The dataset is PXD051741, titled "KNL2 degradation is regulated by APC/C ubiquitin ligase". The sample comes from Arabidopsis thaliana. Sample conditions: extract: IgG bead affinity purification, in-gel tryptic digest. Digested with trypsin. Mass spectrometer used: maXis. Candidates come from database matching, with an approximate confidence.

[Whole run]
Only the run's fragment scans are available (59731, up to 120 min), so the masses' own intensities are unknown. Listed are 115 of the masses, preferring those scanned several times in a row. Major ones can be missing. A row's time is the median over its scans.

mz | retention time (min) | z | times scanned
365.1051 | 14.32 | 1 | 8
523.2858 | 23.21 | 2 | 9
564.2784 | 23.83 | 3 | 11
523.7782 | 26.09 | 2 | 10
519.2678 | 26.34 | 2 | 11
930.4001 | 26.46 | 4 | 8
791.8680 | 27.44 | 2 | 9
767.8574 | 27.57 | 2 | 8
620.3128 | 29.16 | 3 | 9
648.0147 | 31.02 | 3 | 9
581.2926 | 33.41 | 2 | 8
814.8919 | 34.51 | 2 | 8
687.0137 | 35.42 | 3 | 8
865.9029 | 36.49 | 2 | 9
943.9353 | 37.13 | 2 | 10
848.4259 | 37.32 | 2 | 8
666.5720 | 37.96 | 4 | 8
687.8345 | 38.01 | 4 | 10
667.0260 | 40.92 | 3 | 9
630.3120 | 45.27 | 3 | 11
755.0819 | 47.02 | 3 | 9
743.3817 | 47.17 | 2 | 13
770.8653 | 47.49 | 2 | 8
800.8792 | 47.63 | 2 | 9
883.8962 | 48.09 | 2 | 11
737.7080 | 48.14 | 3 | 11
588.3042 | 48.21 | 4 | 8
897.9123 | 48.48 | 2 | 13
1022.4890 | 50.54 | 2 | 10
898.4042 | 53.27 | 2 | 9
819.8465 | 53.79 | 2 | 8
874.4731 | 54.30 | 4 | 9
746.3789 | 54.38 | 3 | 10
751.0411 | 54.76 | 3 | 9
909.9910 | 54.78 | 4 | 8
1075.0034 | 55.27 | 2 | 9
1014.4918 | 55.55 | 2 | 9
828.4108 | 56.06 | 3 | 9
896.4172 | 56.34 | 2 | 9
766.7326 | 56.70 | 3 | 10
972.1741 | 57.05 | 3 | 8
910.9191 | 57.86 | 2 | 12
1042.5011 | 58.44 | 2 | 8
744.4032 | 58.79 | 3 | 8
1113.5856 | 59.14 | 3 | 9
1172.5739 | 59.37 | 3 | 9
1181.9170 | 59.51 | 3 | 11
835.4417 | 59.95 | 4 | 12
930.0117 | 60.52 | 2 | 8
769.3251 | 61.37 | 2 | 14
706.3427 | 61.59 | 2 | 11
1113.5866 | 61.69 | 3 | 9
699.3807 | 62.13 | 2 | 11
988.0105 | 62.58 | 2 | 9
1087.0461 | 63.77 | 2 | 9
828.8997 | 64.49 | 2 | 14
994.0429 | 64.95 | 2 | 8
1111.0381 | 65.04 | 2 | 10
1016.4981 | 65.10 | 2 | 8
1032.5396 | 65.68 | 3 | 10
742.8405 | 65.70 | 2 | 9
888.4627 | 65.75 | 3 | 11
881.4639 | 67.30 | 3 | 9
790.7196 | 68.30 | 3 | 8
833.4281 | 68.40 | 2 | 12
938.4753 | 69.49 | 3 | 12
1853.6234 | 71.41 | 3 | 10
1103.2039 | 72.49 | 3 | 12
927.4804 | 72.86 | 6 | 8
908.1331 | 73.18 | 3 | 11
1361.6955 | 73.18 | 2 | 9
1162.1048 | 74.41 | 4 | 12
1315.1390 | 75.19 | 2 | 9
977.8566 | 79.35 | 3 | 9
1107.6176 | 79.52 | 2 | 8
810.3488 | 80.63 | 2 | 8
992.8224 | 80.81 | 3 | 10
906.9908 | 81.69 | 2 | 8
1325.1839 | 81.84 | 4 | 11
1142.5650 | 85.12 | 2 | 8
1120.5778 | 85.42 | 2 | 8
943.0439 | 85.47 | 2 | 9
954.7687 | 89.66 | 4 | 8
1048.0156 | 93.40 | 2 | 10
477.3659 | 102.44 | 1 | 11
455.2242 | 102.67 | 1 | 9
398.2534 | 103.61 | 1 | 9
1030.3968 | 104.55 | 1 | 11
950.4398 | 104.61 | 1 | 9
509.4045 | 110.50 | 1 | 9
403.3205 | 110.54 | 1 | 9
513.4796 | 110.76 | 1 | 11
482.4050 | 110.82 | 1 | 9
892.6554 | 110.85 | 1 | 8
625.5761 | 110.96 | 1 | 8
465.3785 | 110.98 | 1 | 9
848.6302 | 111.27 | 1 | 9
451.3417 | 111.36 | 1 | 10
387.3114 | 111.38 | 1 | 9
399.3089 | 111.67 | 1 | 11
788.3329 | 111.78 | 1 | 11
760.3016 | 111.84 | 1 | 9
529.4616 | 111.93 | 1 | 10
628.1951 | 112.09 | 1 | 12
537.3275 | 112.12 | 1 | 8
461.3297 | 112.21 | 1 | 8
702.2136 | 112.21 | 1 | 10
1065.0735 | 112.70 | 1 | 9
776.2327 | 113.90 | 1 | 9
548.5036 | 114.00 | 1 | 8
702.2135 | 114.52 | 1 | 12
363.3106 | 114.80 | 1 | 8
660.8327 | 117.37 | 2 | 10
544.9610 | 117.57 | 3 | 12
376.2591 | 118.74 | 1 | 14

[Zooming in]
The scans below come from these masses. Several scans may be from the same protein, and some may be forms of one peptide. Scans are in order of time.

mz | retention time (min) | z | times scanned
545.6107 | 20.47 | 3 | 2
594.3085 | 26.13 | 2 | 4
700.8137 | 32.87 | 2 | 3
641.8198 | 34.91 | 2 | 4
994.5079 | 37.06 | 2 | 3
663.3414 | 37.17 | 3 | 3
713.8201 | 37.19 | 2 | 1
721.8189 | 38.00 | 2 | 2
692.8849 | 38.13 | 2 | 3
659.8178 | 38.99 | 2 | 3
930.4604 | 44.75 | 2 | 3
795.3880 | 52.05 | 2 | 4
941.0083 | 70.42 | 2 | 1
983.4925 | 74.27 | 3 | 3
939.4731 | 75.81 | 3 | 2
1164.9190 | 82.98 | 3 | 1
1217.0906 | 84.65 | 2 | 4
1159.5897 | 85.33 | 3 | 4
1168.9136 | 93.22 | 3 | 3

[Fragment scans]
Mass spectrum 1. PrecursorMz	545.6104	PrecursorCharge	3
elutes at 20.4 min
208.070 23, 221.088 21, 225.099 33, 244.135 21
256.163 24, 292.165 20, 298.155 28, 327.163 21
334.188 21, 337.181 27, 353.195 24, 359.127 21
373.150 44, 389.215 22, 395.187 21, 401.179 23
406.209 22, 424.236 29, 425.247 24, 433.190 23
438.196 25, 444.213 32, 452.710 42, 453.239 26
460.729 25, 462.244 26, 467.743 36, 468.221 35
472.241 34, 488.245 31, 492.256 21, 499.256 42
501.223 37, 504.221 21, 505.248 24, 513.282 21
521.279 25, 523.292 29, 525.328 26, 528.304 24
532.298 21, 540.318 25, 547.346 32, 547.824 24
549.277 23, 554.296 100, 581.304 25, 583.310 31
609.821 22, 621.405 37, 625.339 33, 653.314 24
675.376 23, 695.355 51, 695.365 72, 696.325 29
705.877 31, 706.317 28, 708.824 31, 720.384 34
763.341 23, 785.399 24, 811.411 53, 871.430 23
Ranking:
  SHKDLDKDAAPFYK [secure]
Fragment assignments: {"225.099": "b2", "292.165": "y2-H2O", "353.195": "b3", "406.209": "y7^2+", "468.221": "b4", "472.241": "internal KDLD", "554.296": "y4", "581.304": "b5", "625.339": "y5", "696.325": "b6", "705.877": "y12^2+", "811.411": "y7"}

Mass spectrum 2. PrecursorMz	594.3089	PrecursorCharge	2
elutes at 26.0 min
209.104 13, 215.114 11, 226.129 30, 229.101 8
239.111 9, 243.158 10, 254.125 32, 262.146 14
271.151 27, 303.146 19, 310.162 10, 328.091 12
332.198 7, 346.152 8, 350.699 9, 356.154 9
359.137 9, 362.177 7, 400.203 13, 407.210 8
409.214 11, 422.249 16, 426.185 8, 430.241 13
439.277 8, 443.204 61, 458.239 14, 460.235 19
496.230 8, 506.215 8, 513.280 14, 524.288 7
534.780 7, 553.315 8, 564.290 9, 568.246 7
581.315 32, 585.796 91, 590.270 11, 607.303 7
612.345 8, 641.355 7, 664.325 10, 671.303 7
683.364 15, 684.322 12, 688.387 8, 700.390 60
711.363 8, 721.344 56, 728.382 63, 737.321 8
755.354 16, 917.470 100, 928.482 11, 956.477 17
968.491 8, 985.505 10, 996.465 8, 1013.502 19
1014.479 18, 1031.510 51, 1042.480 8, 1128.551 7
Ranking:
  RNPVGGFPMGR [secure]
Fragment assignments: {"215.114": "y2-NH3", "229.101": "internal PM", "243.158": "a2", "254.125": "b2-NH3", "271.151": "b2", "346.152": "y3-NH3", "443.204": "y4-NH3", "458.239": "internal PVGGF", "460.235": "y4", "524.288": "b5", "564.290": "b6-NH3", "581.315": "b6", "585.796": "precursor-NH3^2+", "590.270": "y5-NH3", "607.303": "y5", "664.325": "y6", "700.390": "a7", "711.363": "b7-NH3", "721.344": "y7", "728.382": "b7", "917.470": "y9", "928.482": "a9", "956.477": "b9", "985.505": "a10", "996.465": "b10-NH3", "1013.502": "b10", "1014.479": "y10-NH3", "1031.510": "y10"}

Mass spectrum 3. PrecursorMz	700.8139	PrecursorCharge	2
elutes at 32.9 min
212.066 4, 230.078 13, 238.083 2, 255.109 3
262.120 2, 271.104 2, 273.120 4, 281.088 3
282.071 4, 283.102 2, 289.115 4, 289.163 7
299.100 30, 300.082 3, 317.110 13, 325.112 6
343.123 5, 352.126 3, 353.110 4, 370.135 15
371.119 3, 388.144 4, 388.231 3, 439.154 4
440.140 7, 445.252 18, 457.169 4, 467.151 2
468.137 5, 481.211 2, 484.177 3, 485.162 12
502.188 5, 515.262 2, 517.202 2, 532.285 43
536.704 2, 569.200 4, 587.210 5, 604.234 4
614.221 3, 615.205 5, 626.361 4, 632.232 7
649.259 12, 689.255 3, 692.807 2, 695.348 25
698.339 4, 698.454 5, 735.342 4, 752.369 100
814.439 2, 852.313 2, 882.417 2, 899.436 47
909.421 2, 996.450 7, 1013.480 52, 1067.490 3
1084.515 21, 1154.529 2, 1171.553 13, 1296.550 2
Ranking:
  DNSANFGYSGVNR [secure]
Fragment assignments: {"212.066": "b2-H2O", "230.078": "b2", "255.109": "internal NSA-H2O", "262.120": "internal NF", "273.120": "internal NSA", "289.115": "a3", "289.163": "y2", "299.100": "b3-H2O", "300.082": "b3-NH3", "317.110": "b3", "370.135": "b4-H2O", "371.119": "b4-NH3", "388.144": "b4", "388.231": "y3", "445.252": "y4", "484.177": "b5-H2O", "485.162": "b5-NH3", "502.188": "b5", "515.262": "y5-NH3", "532.285": "y5", "632.232": "b6-NH3", "649.259": "b6", "689.255": "b7-NH3", "695.348": "y6", "735.342": "y7-NH3", "752.369": "y7", "852.313": "b8-NH3", "882.417": "y8-NH3", "899.436": "y8", "996.450": "y9-NH3", "1013.480": "y9", "1067.490": "y10-NH3", "1084.515": "y10", "1154.529": "y11-NH3", "1171.553": "y11"}

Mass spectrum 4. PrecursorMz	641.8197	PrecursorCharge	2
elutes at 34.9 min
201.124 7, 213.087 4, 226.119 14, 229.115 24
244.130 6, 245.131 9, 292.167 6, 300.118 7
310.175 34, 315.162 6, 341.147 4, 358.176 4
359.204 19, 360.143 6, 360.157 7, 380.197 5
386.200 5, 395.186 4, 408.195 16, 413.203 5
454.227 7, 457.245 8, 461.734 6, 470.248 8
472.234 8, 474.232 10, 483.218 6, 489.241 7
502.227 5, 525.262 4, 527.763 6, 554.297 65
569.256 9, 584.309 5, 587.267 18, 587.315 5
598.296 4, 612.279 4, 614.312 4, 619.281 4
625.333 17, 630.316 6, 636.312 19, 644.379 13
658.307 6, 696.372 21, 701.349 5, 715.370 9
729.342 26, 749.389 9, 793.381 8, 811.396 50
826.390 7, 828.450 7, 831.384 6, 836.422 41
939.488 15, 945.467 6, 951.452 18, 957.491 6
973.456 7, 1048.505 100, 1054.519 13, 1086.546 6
Relative to scan 1, the neutral mass is about 352.18 Da lighter. The peaks in common include that scan's y4, y5 and y7. Shifted by that mass: that scan's b5 to 229.115 (b2 here).
Ranking:
  DLDKDAAPFYK [secure]
Fragment assignments: {"201.124": "a2", "229.115": "b2", "244.130": "internal DK", "292.167": "y2-H2O", "310.175": "y2", "386.200": "internal KDAA", "454.227": "b4-H2O", "457.245": "y3", "461.734": "y8-NH3^2+", "470.248": "y8^2+", "472.234": "b4", "527.763": "y9^2+", "554.297": "y4", "569.256": "b5-H2O", "584.309": "y10^2+", "587.267": "b5", "625.333": "y5", "658.307": "b6", "696.372": "y6", "701.349": "a7", "729.342": "b7", "793.381": "y7-H2O", "811.396": "y7", "826.390": "b8", "939.488": "y8", "945.467": "a9", "973.456": "b9", "1054.519": "y9"}

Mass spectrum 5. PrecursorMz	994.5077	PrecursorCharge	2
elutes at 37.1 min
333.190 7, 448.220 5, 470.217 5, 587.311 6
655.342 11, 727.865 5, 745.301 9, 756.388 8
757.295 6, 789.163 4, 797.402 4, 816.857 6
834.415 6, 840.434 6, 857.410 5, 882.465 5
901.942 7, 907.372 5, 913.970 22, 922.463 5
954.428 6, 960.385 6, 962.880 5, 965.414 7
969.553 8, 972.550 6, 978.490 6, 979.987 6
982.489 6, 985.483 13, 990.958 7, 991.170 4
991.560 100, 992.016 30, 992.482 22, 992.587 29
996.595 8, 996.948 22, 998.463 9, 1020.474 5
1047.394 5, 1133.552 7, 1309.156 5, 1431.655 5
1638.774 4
Ranking:
  KGPSVADTVIGEGNTTQWK [probable]
Fragment assignments: {"333.190": "y2", "655.342": "b7", "756.388": "b8", "834.415": "y7", "901.942": "y17^2+", "985.483": "precursor-H2O^2+", "1020.474": "y9", "1133.552": "y10", "1431.655": "y13-NH3", "1638.774": "b17-NH3"}

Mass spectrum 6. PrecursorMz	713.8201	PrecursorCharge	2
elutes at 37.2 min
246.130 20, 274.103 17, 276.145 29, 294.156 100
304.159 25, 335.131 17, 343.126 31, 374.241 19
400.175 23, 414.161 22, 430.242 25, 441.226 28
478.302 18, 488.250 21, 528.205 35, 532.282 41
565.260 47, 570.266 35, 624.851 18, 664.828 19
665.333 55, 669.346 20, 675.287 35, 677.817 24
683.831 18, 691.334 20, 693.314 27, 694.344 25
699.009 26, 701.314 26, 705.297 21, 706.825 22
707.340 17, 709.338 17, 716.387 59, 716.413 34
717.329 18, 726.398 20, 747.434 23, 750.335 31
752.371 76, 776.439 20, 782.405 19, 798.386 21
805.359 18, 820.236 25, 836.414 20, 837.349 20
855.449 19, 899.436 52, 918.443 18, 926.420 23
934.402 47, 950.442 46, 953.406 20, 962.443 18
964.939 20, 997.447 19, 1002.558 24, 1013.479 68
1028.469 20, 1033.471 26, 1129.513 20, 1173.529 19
Ranking:
  (+26.02)-DNSANFGYSGVNR [outside chance]
Fragment assignments: {"343.126": "b3", "414.161": "b4", "528.205": "b5", "532.282": "y5", "752.371": "y7", "899.436": "y8", "1013.479": "y9"}

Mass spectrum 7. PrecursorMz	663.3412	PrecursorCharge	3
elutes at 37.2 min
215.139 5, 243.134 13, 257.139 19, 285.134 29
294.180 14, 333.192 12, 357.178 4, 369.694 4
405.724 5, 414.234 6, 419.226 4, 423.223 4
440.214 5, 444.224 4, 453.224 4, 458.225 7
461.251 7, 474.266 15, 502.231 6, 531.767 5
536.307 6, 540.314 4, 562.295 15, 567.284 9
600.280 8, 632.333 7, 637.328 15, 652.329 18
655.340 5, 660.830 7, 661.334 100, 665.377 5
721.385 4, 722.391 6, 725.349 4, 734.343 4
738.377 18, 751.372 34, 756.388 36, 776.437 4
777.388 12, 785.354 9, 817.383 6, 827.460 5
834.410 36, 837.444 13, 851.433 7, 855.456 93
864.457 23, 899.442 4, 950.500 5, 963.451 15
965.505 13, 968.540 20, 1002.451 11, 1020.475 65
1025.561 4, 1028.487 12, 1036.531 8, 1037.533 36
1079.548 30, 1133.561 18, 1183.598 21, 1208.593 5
The same neutral mass as scan 5, at another charge and at about the same time. The peaks in common include scan 5's b7, b8, y2, y7, y9 and y10.
Ranking:
  KGPSVADTVIGEGNTTQWK [secure]
Fragment assignments: {"333.192": "y2", "357.178": "internal IGEG", "369.694": "b8-H2O^2+", "419.226": "b9-H2O^2+", "444.224": "y3-NH3", "461.251": "y3", "502.231": "y9-NH3^2+", "540.314": "b6", "562.295": "y4", "567.284": "y10^2+", "637.328": "b7-H2O", "655.340": "b7", "738.377": "b8-H2O", "751.372": "y14-H2O^2+", "756.388": "b8", "777.388": "y6", "817.383": "y7-NH3", "827.460": "a9", "834.410": "y7", "837.444": "b9-H2O", "855.456": "b9", "963.451": "y8", "968.540": "b10", "1020.475": "y9", "1025.561": "b11", "1133.561": "y10"}

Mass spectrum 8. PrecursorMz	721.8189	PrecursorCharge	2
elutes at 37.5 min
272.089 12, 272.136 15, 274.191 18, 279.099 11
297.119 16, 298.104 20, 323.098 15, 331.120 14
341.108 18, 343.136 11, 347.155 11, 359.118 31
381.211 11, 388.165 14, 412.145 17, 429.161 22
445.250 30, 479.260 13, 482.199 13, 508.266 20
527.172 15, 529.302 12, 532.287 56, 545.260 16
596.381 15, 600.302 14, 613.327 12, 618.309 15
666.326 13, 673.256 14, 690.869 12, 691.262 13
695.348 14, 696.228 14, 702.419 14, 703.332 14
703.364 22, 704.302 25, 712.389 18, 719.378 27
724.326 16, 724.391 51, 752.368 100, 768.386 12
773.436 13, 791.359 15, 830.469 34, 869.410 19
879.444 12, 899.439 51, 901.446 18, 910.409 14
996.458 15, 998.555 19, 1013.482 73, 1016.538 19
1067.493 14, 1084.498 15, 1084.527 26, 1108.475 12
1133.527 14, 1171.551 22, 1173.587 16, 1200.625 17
Compared with scan 3, the neutral mass is about 42.01 Da heavier. The peaks in common include that scan's y4, y5, y6, y7, y8, y9, y10 and y11. Shifted by that mass: that scan's b2 to 272.089, b3 to 359.118, b6 to 691.262.
Ranking:
  (+42.01)-DNSANFGYSGVNR [probable]
Fragment assignments: {"272.089": "b2", "272.136": "y2-NH3", "331.120": "a3", "341.108": "b3-H2O", "359.118": "b3", "412.145": "b4-H2O", "445.250": "y4", "527.172": "b5-NH3", "532.287": "y5", "673.256": "b6-H2O", "691.262": "b6", "695.348": "y6", "752.368": "y7", "899.439": "y8", "996.458": "y9-NH3", "1013.482": "y9", "1067.493": "y10-NH3", "1084.527": "y10", "1171.551": "y11"}

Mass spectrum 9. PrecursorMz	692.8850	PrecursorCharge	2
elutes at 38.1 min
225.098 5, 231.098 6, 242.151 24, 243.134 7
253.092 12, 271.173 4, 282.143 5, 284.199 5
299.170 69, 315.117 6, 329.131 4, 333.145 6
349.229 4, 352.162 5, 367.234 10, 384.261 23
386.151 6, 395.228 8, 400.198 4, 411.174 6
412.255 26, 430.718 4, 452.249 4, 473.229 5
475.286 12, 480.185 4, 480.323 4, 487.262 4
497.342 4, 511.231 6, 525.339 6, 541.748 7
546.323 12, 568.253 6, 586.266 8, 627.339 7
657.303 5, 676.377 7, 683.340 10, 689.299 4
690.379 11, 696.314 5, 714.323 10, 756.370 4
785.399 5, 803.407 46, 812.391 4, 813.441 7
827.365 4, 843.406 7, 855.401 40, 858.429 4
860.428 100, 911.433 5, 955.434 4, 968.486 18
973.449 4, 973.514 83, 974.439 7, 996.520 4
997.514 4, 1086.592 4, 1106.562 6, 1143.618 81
Ranking:
  IQGIIGPC(+57.02)ASLQK [secure]
Fragment assignments: {"242.151": "b2", "271.173": "a3", "282.143": "b3-NH3", "284.199": "internal GII", "299.170": "b3", "384.261": "a4", "386.151": "internal GPC(+57.02)A", "395.228": "b4-NH3", "412.255": "b4", "430.718": "y8^2+", "475.286": "y4", "487.262": "y9^2+", "497.342": "a5", "525.339": "b5", "546.323": "y5", "627.339": "y12-H2O^2+", "657.303": "internal PC(+57.02)ASLQ", "785.399": "y7-H2O", "803.407": "y7", "843.406": "y8-NH3", "860.428": "y8", "973.514": "y9", "997.514": "b10", "1086.592": "y10", "1143.618": "y11"}

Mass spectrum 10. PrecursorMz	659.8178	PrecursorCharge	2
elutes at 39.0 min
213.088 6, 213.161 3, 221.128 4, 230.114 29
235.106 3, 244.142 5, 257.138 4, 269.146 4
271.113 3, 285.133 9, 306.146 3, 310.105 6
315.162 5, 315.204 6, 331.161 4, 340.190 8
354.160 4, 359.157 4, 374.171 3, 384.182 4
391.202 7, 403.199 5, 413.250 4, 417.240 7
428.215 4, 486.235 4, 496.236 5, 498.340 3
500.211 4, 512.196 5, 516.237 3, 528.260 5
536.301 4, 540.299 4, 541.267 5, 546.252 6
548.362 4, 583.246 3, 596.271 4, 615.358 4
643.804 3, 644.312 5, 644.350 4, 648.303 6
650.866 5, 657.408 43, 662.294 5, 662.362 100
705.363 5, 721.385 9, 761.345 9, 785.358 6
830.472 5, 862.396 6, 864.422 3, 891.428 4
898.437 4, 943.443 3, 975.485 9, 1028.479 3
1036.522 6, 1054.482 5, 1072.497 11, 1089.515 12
Ranking:
  KDDPASFTLNPN [secure]
Fragment assignments: {"213.088": "y2-NH3", "230.114": "y2", "306.146": "internal ASF", "331.161": "a3", "359.157": "b3", "403.199": "internal PASF", "541.267": "y5-NH3", "596.271": "b6-H2O", "705.363": "y6", "761.345": "b7", "862.396": "b8", "943.443": "y9-NH3", "975.485": "b9", "1072.497": "b10-NH3", "1089.515": "b10"}

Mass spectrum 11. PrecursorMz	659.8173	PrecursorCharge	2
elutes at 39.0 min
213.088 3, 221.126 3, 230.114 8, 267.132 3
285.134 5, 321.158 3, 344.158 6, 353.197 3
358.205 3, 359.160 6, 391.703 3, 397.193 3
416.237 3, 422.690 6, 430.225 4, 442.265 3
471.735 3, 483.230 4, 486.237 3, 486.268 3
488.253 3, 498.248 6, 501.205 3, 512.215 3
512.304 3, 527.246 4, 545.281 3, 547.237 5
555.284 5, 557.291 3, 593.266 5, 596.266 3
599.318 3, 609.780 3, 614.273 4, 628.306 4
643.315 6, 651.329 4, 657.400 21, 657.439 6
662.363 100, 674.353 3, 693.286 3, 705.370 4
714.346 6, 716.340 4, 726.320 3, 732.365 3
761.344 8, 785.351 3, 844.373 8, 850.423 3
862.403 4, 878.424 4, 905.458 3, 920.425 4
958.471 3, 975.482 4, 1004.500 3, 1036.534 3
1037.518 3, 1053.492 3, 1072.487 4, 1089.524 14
The same precursor as scan 10 and at about the same time. Recurring here: that scan's b3, b7, b8, b9, b10, y2 and y6.
Ranking:
  KDDPASFTLNPN [secure]
Fragment assignments: {"213.088": "y2-NH3", "230.114": "y2", "344.158": "y3", "359.160": "b3", "422.690": "b8-H2O^2+", "527.246": "b5", "596.266": "b6-H2O", "614.273": "b6", "705.370": "y6", "761.344": "b7", "844.373": "b8-H2O", "862.403": "b8", "958.471": "b9-NH3", "975.482": "b9", "1072.487": "b10-NH3", "1089.524": "b10"}

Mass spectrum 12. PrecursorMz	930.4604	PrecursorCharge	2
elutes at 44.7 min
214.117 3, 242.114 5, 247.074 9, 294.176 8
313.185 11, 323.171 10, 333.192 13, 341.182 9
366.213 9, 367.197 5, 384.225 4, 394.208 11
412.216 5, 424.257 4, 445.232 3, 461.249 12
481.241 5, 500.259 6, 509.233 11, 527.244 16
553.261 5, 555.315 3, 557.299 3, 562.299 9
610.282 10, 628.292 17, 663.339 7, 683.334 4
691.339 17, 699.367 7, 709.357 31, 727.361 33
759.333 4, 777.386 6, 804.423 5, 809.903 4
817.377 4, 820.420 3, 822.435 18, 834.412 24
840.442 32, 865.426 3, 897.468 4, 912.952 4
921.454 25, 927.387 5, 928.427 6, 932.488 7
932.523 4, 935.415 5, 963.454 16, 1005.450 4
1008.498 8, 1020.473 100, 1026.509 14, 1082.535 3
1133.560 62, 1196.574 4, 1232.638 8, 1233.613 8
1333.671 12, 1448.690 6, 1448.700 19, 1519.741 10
Relative to scan 5, the neutral mass is about 128.09 Da lighter. Recurring here: that scan's y2, y7, y9 and y10. Moved by the same mass: that scan's b7 to 527.244 (b6 here), b8 to 628.292 (b7 here).
Ranking:
  GPSVADTVIGEGNTTQWK [secure]
Fragment assignments: {"214.117": "a3", "242.114": "b3", "313.185": "a4", "323.171": "b4-H2O", "333.192": "y2", "341.182": "b4", "384.225": "a5", "394.208": "b5-H2O", "412.216": "b5", "461.249": "y3", "509.233": "b6-H2O", "527.244": "b6", "562.299": "y4", "610.282": "b7-H2O", "628.292": "b7", "663.339": "y5", "699.367": "a8", "709.357": "b8-H2O", "727.361": "b8", "777.386": "y6", "809.903": "y15^2+", "817.377": "y7-NH3", "822.435": "b9-H2O", "834.412": "y7", "840.442": "b9", "897.468": "b10", "921.454": "precursor-H2O^2+", "963.454": "y8", "1008.498": "b11-H2O", "1020.473": "y9", "1026.509": "b11", "1133.560": "y10", "1232.638": "y11", "1333.671": "y12", "1448.700": "y13", "1519.741": "y14"}

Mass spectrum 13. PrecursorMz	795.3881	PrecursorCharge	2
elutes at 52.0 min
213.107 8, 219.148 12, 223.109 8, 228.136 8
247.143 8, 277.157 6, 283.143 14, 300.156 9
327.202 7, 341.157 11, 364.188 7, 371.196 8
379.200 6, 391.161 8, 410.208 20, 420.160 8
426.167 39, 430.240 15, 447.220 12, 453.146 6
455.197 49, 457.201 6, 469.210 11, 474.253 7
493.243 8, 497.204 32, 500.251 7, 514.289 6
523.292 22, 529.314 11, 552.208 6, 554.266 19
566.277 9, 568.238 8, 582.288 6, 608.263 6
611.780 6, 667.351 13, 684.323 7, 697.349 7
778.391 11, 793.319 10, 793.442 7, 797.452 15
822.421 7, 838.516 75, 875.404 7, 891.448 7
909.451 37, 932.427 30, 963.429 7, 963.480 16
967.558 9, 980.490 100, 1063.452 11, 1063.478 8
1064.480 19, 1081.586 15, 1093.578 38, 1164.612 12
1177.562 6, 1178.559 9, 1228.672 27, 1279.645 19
Ranking:
  FYDALANQLVNQGH [secure]
Fragment assignments: {"283.143": "a2", "300.156": "internal DAL", "327.202": "internal LVN", "341.157": "y3", "426.167": "b3", "455.197": "y4", "469.210": "a4", "497.204": "b4", "554.266": "y5", "667.351": "y6", "778.391": "y7-NH3", "909.451": "y8", "980.490": "y9", "1093.578": "y10", "1164.612": "y11", "1279.645": "y12"}

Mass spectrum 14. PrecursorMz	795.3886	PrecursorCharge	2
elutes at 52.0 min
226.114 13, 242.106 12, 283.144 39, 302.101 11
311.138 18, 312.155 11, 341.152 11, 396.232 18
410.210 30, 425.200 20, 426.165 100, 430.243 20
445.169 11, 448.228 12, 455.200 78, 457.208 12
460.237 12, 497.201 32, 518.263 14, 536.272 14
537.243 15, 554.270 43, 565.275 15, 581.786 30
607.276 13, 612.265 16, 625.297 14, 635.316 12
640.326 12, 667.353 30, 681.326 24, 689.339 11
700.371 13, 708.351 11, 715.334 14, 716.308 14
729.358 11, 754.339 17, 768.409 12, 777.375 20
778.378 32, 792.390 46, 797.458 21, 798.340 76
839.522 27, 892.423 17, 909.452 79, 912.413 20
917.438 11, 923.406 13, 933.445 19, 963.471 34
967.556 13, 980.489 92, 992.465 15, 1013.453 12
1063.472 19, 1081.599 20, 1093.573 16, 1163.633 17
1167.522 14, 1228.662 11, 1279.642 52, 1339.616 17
Same precursor as scan 13 and at about the same time. Shared peaks include that scan's y3, y4, y5, y6, y8, y9, y10 and y12.
Ranking:
  FYDALANQLVNQGH [secure]
Fragment assignments: {"283.144": "a2", "311.138": "b2", "341.152": "y3", "426.165": "b3", "455.200": "y4", "497.201": "b4", "537.243": "y5-NH3", "554.270": "y5", "640.326": "y12^2+", "667.353": "y6", "681.326": "b6", "778.378": "y7-NH3", "892.423": "y8-NH3", "909.452": "y8", "963.471": "y9-NH3", "980.489": "y9", "1093.573": "y10", "1279.642": "y12"}

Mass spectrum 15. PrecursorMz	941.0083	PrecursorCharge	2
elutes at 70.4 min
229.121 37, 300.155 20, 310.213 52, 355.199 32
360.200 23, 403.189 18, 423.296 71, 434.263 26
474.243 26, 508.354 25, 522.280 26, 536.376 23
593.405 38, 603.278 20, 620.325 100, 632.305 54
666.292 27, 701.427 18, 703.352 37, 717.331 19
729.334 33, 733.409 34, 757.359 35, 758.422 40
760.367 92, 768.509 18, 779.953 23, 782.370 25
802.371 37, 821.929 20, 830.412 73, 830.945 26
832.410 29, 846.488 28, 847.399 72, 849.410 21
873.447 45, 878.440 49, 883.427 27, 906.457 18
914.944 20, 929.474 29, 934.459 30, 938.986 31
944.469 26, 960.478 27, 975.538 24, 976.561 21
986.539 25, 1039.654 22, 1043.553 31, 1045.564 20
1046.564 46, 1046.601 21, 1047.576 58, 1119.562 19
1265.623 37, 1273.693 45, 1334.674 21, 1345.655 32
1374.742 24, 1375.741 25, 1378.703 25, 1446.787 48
Ranking:
  (+26.02)-IVALIGGPC(+57.02)SEGPGTIVSK [uncertain]
Fragment assignments: {"310.213": "b3", "423.296": "b4", "536.376": "b5", "593.405": "b6", "701.427": "y7", "821.929": "y17^2+", "1334.674": "b14", "1345.655": "y14"}

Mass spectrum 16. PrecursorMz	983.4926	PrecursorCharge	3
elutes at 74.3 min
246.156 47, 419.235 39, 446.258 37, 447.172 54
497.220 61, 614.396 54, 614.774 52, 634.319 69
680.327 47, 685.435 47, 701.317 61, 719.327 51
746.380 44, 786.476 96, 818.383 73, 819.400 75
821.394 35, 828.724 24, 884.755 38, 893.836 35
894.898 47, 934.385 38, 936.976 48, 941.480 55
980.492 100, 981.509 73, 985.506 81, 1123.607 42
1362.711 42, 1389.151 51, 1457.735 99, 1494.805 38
Ranking:
  QWVDTGLSTEELVQGFDQETAAVVVAR [uncertain]
Fragment assignments: {"246.156": "y2", "614.396": "y6", "685.435": "y7", "786.476": "y8", "1362.711": "y13"}

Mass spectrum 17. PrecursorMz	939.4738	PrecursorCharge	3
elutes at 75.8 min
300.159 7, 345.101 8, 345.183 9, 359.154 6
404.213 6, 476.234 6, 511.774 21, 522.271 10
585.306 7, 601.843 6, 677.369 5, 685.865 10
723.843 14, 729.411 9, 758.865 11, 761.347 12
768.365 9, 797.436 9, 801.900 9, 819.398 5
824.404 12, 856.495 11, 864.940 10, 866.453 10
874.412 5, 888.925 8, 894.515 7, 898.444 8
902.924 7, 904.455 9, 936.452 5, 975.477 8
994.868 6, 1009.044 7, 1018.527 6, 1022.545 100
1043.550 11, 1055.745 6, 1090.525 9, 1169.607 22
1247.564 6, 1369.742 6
Relative to scan 10, the neutral mass is about 1497.78 Da heavier. The peaks in common include that scan's b3, b7 and b9.
Ranking:
  KDDPASFTLNPNFSLFPQFTFNLR [probable]
Fragment assignments: {"359.154": "b3", "511.774": "y8^2+", "585.306": "y9^2+", "758.865": "b14-H2O^2+", "761.347": "b7", "797.436": "y6", "824.404": "b15^2+", "888.925": "b16-H2O^2+", "975.477": "b9", "1022.545": "y8", "1169.607": "y9", "1369.742": "y11"}

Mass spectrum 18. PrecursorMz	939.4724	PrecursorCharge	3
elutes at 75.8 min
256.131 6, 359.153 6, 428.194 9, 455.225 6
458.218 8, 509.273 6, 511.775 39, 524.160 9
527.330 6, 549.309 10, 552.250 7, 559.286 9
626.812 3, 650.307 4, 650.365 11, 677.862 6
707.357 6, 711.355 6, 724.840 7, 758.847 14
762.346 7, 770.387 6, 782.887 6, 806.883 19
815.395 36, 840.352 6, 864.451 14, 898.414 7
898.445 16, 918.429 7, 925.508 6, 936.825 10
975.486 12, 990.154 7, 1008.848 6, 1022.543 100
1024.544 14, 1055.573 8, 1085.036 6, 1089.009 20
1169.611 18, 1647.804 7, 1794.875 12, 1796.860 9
The same precursor as scan 17 and at about the same time. The peaks in common include that scan's b3, b9, y8, y8^2+ and y9.
Ranking:
  KDDPASFTLNPNFSLFPQFTFNLR [probable]
Fragment assignments: {"256.131": "internal PAS", "359.153": "b3", "511.775": "y8^2+", "549.309": "y4", "559.286": "internal PNFSL", "650.365": "y5", "815.395": "b15-H2O^2+", "864.451": "y14^2+", "975.486": "b9", "1022.543": "y8", "1169.611": "y9", "1647.804": "b15", "1794.875": "b16"}

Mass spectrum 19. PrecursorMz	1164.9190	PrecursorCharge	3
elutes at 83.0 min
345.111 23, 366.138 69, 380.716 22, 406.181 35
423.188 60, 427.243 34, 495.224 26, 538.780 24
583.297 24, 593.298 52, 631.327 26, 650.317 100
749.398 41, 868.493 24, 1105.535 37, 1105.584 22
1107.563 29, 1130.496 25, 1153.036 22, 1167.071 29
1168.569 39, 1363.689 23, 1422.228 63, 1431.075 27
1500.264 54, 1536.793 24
Ranking:
  FYDALANQLVNQGHVLDLFASALDQVGVAEM(+15.99)K [uncertain]
Fragment assignments: {"423.188": "y3", "593.298": "y5", "650.317": "y6", "749.398": "y7", "1105.535": "y10", "1363.689": "b25-H2O^2+", "1422.228": "b26^2+", "1500.264": "b28^2+"}

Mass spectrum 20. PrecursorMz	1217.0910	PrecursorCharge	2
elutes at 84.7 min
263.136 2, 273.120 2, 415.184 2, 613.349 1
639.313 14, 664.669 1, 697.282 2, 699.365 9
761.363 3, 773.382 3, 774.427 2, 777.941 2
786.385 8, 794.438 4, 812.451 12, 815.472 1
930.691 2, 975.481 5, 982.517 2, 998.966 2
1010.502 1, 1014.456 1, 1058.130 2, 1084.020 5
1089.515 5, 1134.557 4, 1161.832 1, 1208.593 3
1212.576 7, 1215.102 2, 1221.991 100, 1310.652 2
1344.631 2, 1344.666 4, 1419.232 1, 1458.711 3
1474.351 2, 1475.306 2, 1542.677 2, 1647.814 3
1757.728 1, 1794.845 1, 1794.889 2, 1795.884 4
Relative to scan 18, the neutral mass is about 383.23 Da lighter. Shared peaks include that scan's b9, b15 and b16. Shifted by that mass: that scan's y8 to 639.313 (y5 here), y9 to 786.385 (y6 here).
Ranking:
  KDDPASFTLNPNFSLFPQFTF [probable]
Fragment assignments: {"639.313": "y5", "786.385": "y6", "975.481": "b9", "1010.502": "b18^2+", "1084.020": "b19^2+", "1089.515": "b10", "1134.557": "b20^2+", "1208.593": "precursor-NH3^2+", "1344.666": "y11", "1458.711": "y12", "1647.814": "b15", "1794.889": "b16", "1795.884": "b16 isotope"}

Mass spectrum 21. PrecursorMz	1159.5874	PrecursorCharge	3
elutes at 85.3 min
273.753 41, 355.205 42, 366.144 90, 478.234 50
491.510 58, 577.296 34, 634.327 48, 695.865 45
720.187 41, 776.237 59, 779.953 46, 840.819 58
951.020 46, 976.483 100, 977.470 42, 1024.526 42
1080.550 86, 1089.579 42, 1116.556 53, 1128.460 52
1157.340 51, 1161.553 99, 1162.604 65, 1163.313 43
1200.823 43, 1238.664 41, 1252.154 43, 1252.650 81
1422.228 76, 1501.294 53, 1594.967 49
Ranking:
  FYDALANQLVNQGHVLDLFASALDQVGVAEMK [uncertain]
Fragment assignments: {"478.234": "y4", "577.296": "y5", "634.327": "y6", "976.483": "y9", "1089.579": "y10", "1162.604": "y22-H2O^2+", "1422.228": "b26^2+"}

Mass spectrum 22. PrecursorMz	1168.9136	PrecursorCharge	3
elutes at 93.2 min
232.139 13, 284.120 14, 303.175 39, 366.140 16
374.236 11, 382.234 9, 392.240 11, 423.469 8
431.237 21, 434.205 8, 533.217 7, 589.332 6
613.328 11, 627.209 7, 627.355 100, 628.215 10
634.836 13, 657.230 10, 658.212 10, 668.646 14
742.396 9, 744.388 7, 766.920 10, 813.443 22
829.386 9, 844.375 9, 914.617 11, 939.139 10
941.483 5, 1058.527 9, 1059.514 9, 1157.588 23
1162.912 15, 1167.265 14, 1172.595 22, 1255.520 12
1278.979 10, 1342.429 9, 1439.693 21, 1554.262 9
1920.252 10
Ranking:
  FLLPASDC(+57.02)EFTIDLLLEELQTDQWPVQAGR [probable]
Fragment assignments: {"232.139": "y2", "303.175": "y3", "431.237": "y4", "627.355": "y6", "744.388": "b7", "813.443": "y7", "941.483": "y8", "1157.588": "y10", "1162.912": "precursor-H2O^3+"}

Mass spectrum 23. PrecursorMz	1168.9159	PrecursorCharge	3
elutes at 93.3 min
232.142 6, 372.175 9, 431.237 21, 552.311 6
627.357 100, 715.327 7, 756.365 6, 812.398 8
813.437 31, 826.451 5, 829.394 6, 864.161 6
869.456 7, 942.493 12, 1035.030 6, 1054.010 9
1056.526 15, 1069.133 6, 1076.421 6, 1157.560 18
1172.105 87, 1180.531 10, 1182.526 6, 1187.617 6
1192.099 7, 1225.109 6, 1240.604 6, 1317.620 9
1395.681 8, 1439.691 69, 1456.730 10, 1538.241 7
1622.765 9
The same precursor as scan 22 and at about the same time. Shared peaks include that scan's y2, y4, y6 and y7.
Ranking:
  FLLPASDC(+57.02)EFTIDLLLEELQTDQWPVQAGR [probable]
Fragment assignments: {"232.142": "y2", "372.175": "internal LEE", "431.237": "y4", "627.357": "y6", "813.437": "y7", "1056.526": "y9", "1157.560": "y10", "1180.531": "b10", "1622.765": "b14"}

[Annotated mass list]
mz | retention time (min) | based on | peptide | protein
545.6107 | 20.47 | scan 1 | SHKDLDKDAAPFYK | SEC23B
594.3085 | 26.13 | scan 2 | RNPVGGFPMGR | SEC23B
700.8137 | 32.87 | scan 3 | DNSANFGYSGVNR | SEC23B
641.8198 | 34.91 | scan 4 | DLDKDAAPFYK | SEC23B
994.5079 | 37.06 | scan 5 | KGPSVADTVIGEGNTTQWK | SEC23B
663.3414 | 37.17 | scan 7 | KGPSVADTVIGEGNTTQWK | SEC23B
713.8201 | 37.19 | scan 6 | (+26.02)-DNSANFGYSGVNR (only a guess) | SEC23B, if the peptide is right
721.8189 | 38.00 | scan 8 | (+42.01)-DNSANFGYSGVNR | SEC23B
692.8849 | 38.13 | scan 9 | IQGIIGPC(+57.02)ASLQK | SEC23B
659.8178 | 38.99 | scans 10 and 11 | KDDPASFTLNPN | SEC23B
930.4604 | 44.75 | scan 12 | GPSVADTVIGEGNTTQWK | SEC23B
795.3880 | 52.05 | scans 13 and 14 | FYDALANQLVNQGH | SEC23B
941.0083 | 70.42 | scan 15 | (+26.02)-IVALIGGPC(+57.02)SEGPGTIVSK (only a guess) | SEC23B, if the peptide is right
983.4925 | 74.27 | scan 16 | QWVDTGLSTEELVQGFDQETAAVVVAR (uncertain) | SEC23B, if the peptide is right
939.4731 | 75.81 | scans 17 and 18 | KDDPASFTLNPNFSLFPQFTFNLR | SEC23B
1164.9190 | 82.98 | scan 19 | FYDALANQLVNQGHVLDLFASALDQVGVAEM(+15.99)K (uncertain) | SEC23B, if the peptide is right
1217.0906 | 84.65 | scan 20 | KDDPASFTLNPNFSLFPQFTF | SEC23B
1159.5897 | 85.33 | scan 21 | FYDALANQLVNQGHVLDLFASALDQVGVAEMK (uncertain) | SEC23B, if the peptide is right
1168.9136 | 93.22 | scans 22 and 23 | FLLPASDC(+57.02)EFTIDLLLEELQTDQWPVQAGR | SEC23B

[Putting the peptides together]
- Scans 1, 2, 3, 4, 5, 7, 8, 9, 10, 11, 12, 13, 14, 17, 18, 20, 22 and 23: 12 peptides of Protein transport protein SEC23 B (SEC23B, Q8H0S3). These scans cover residues 225-278, 332-345, 350-363, 435-466 and 583-606 of its 783 residues. Scans 6, 15, 16, 19 and 21 may belong here too.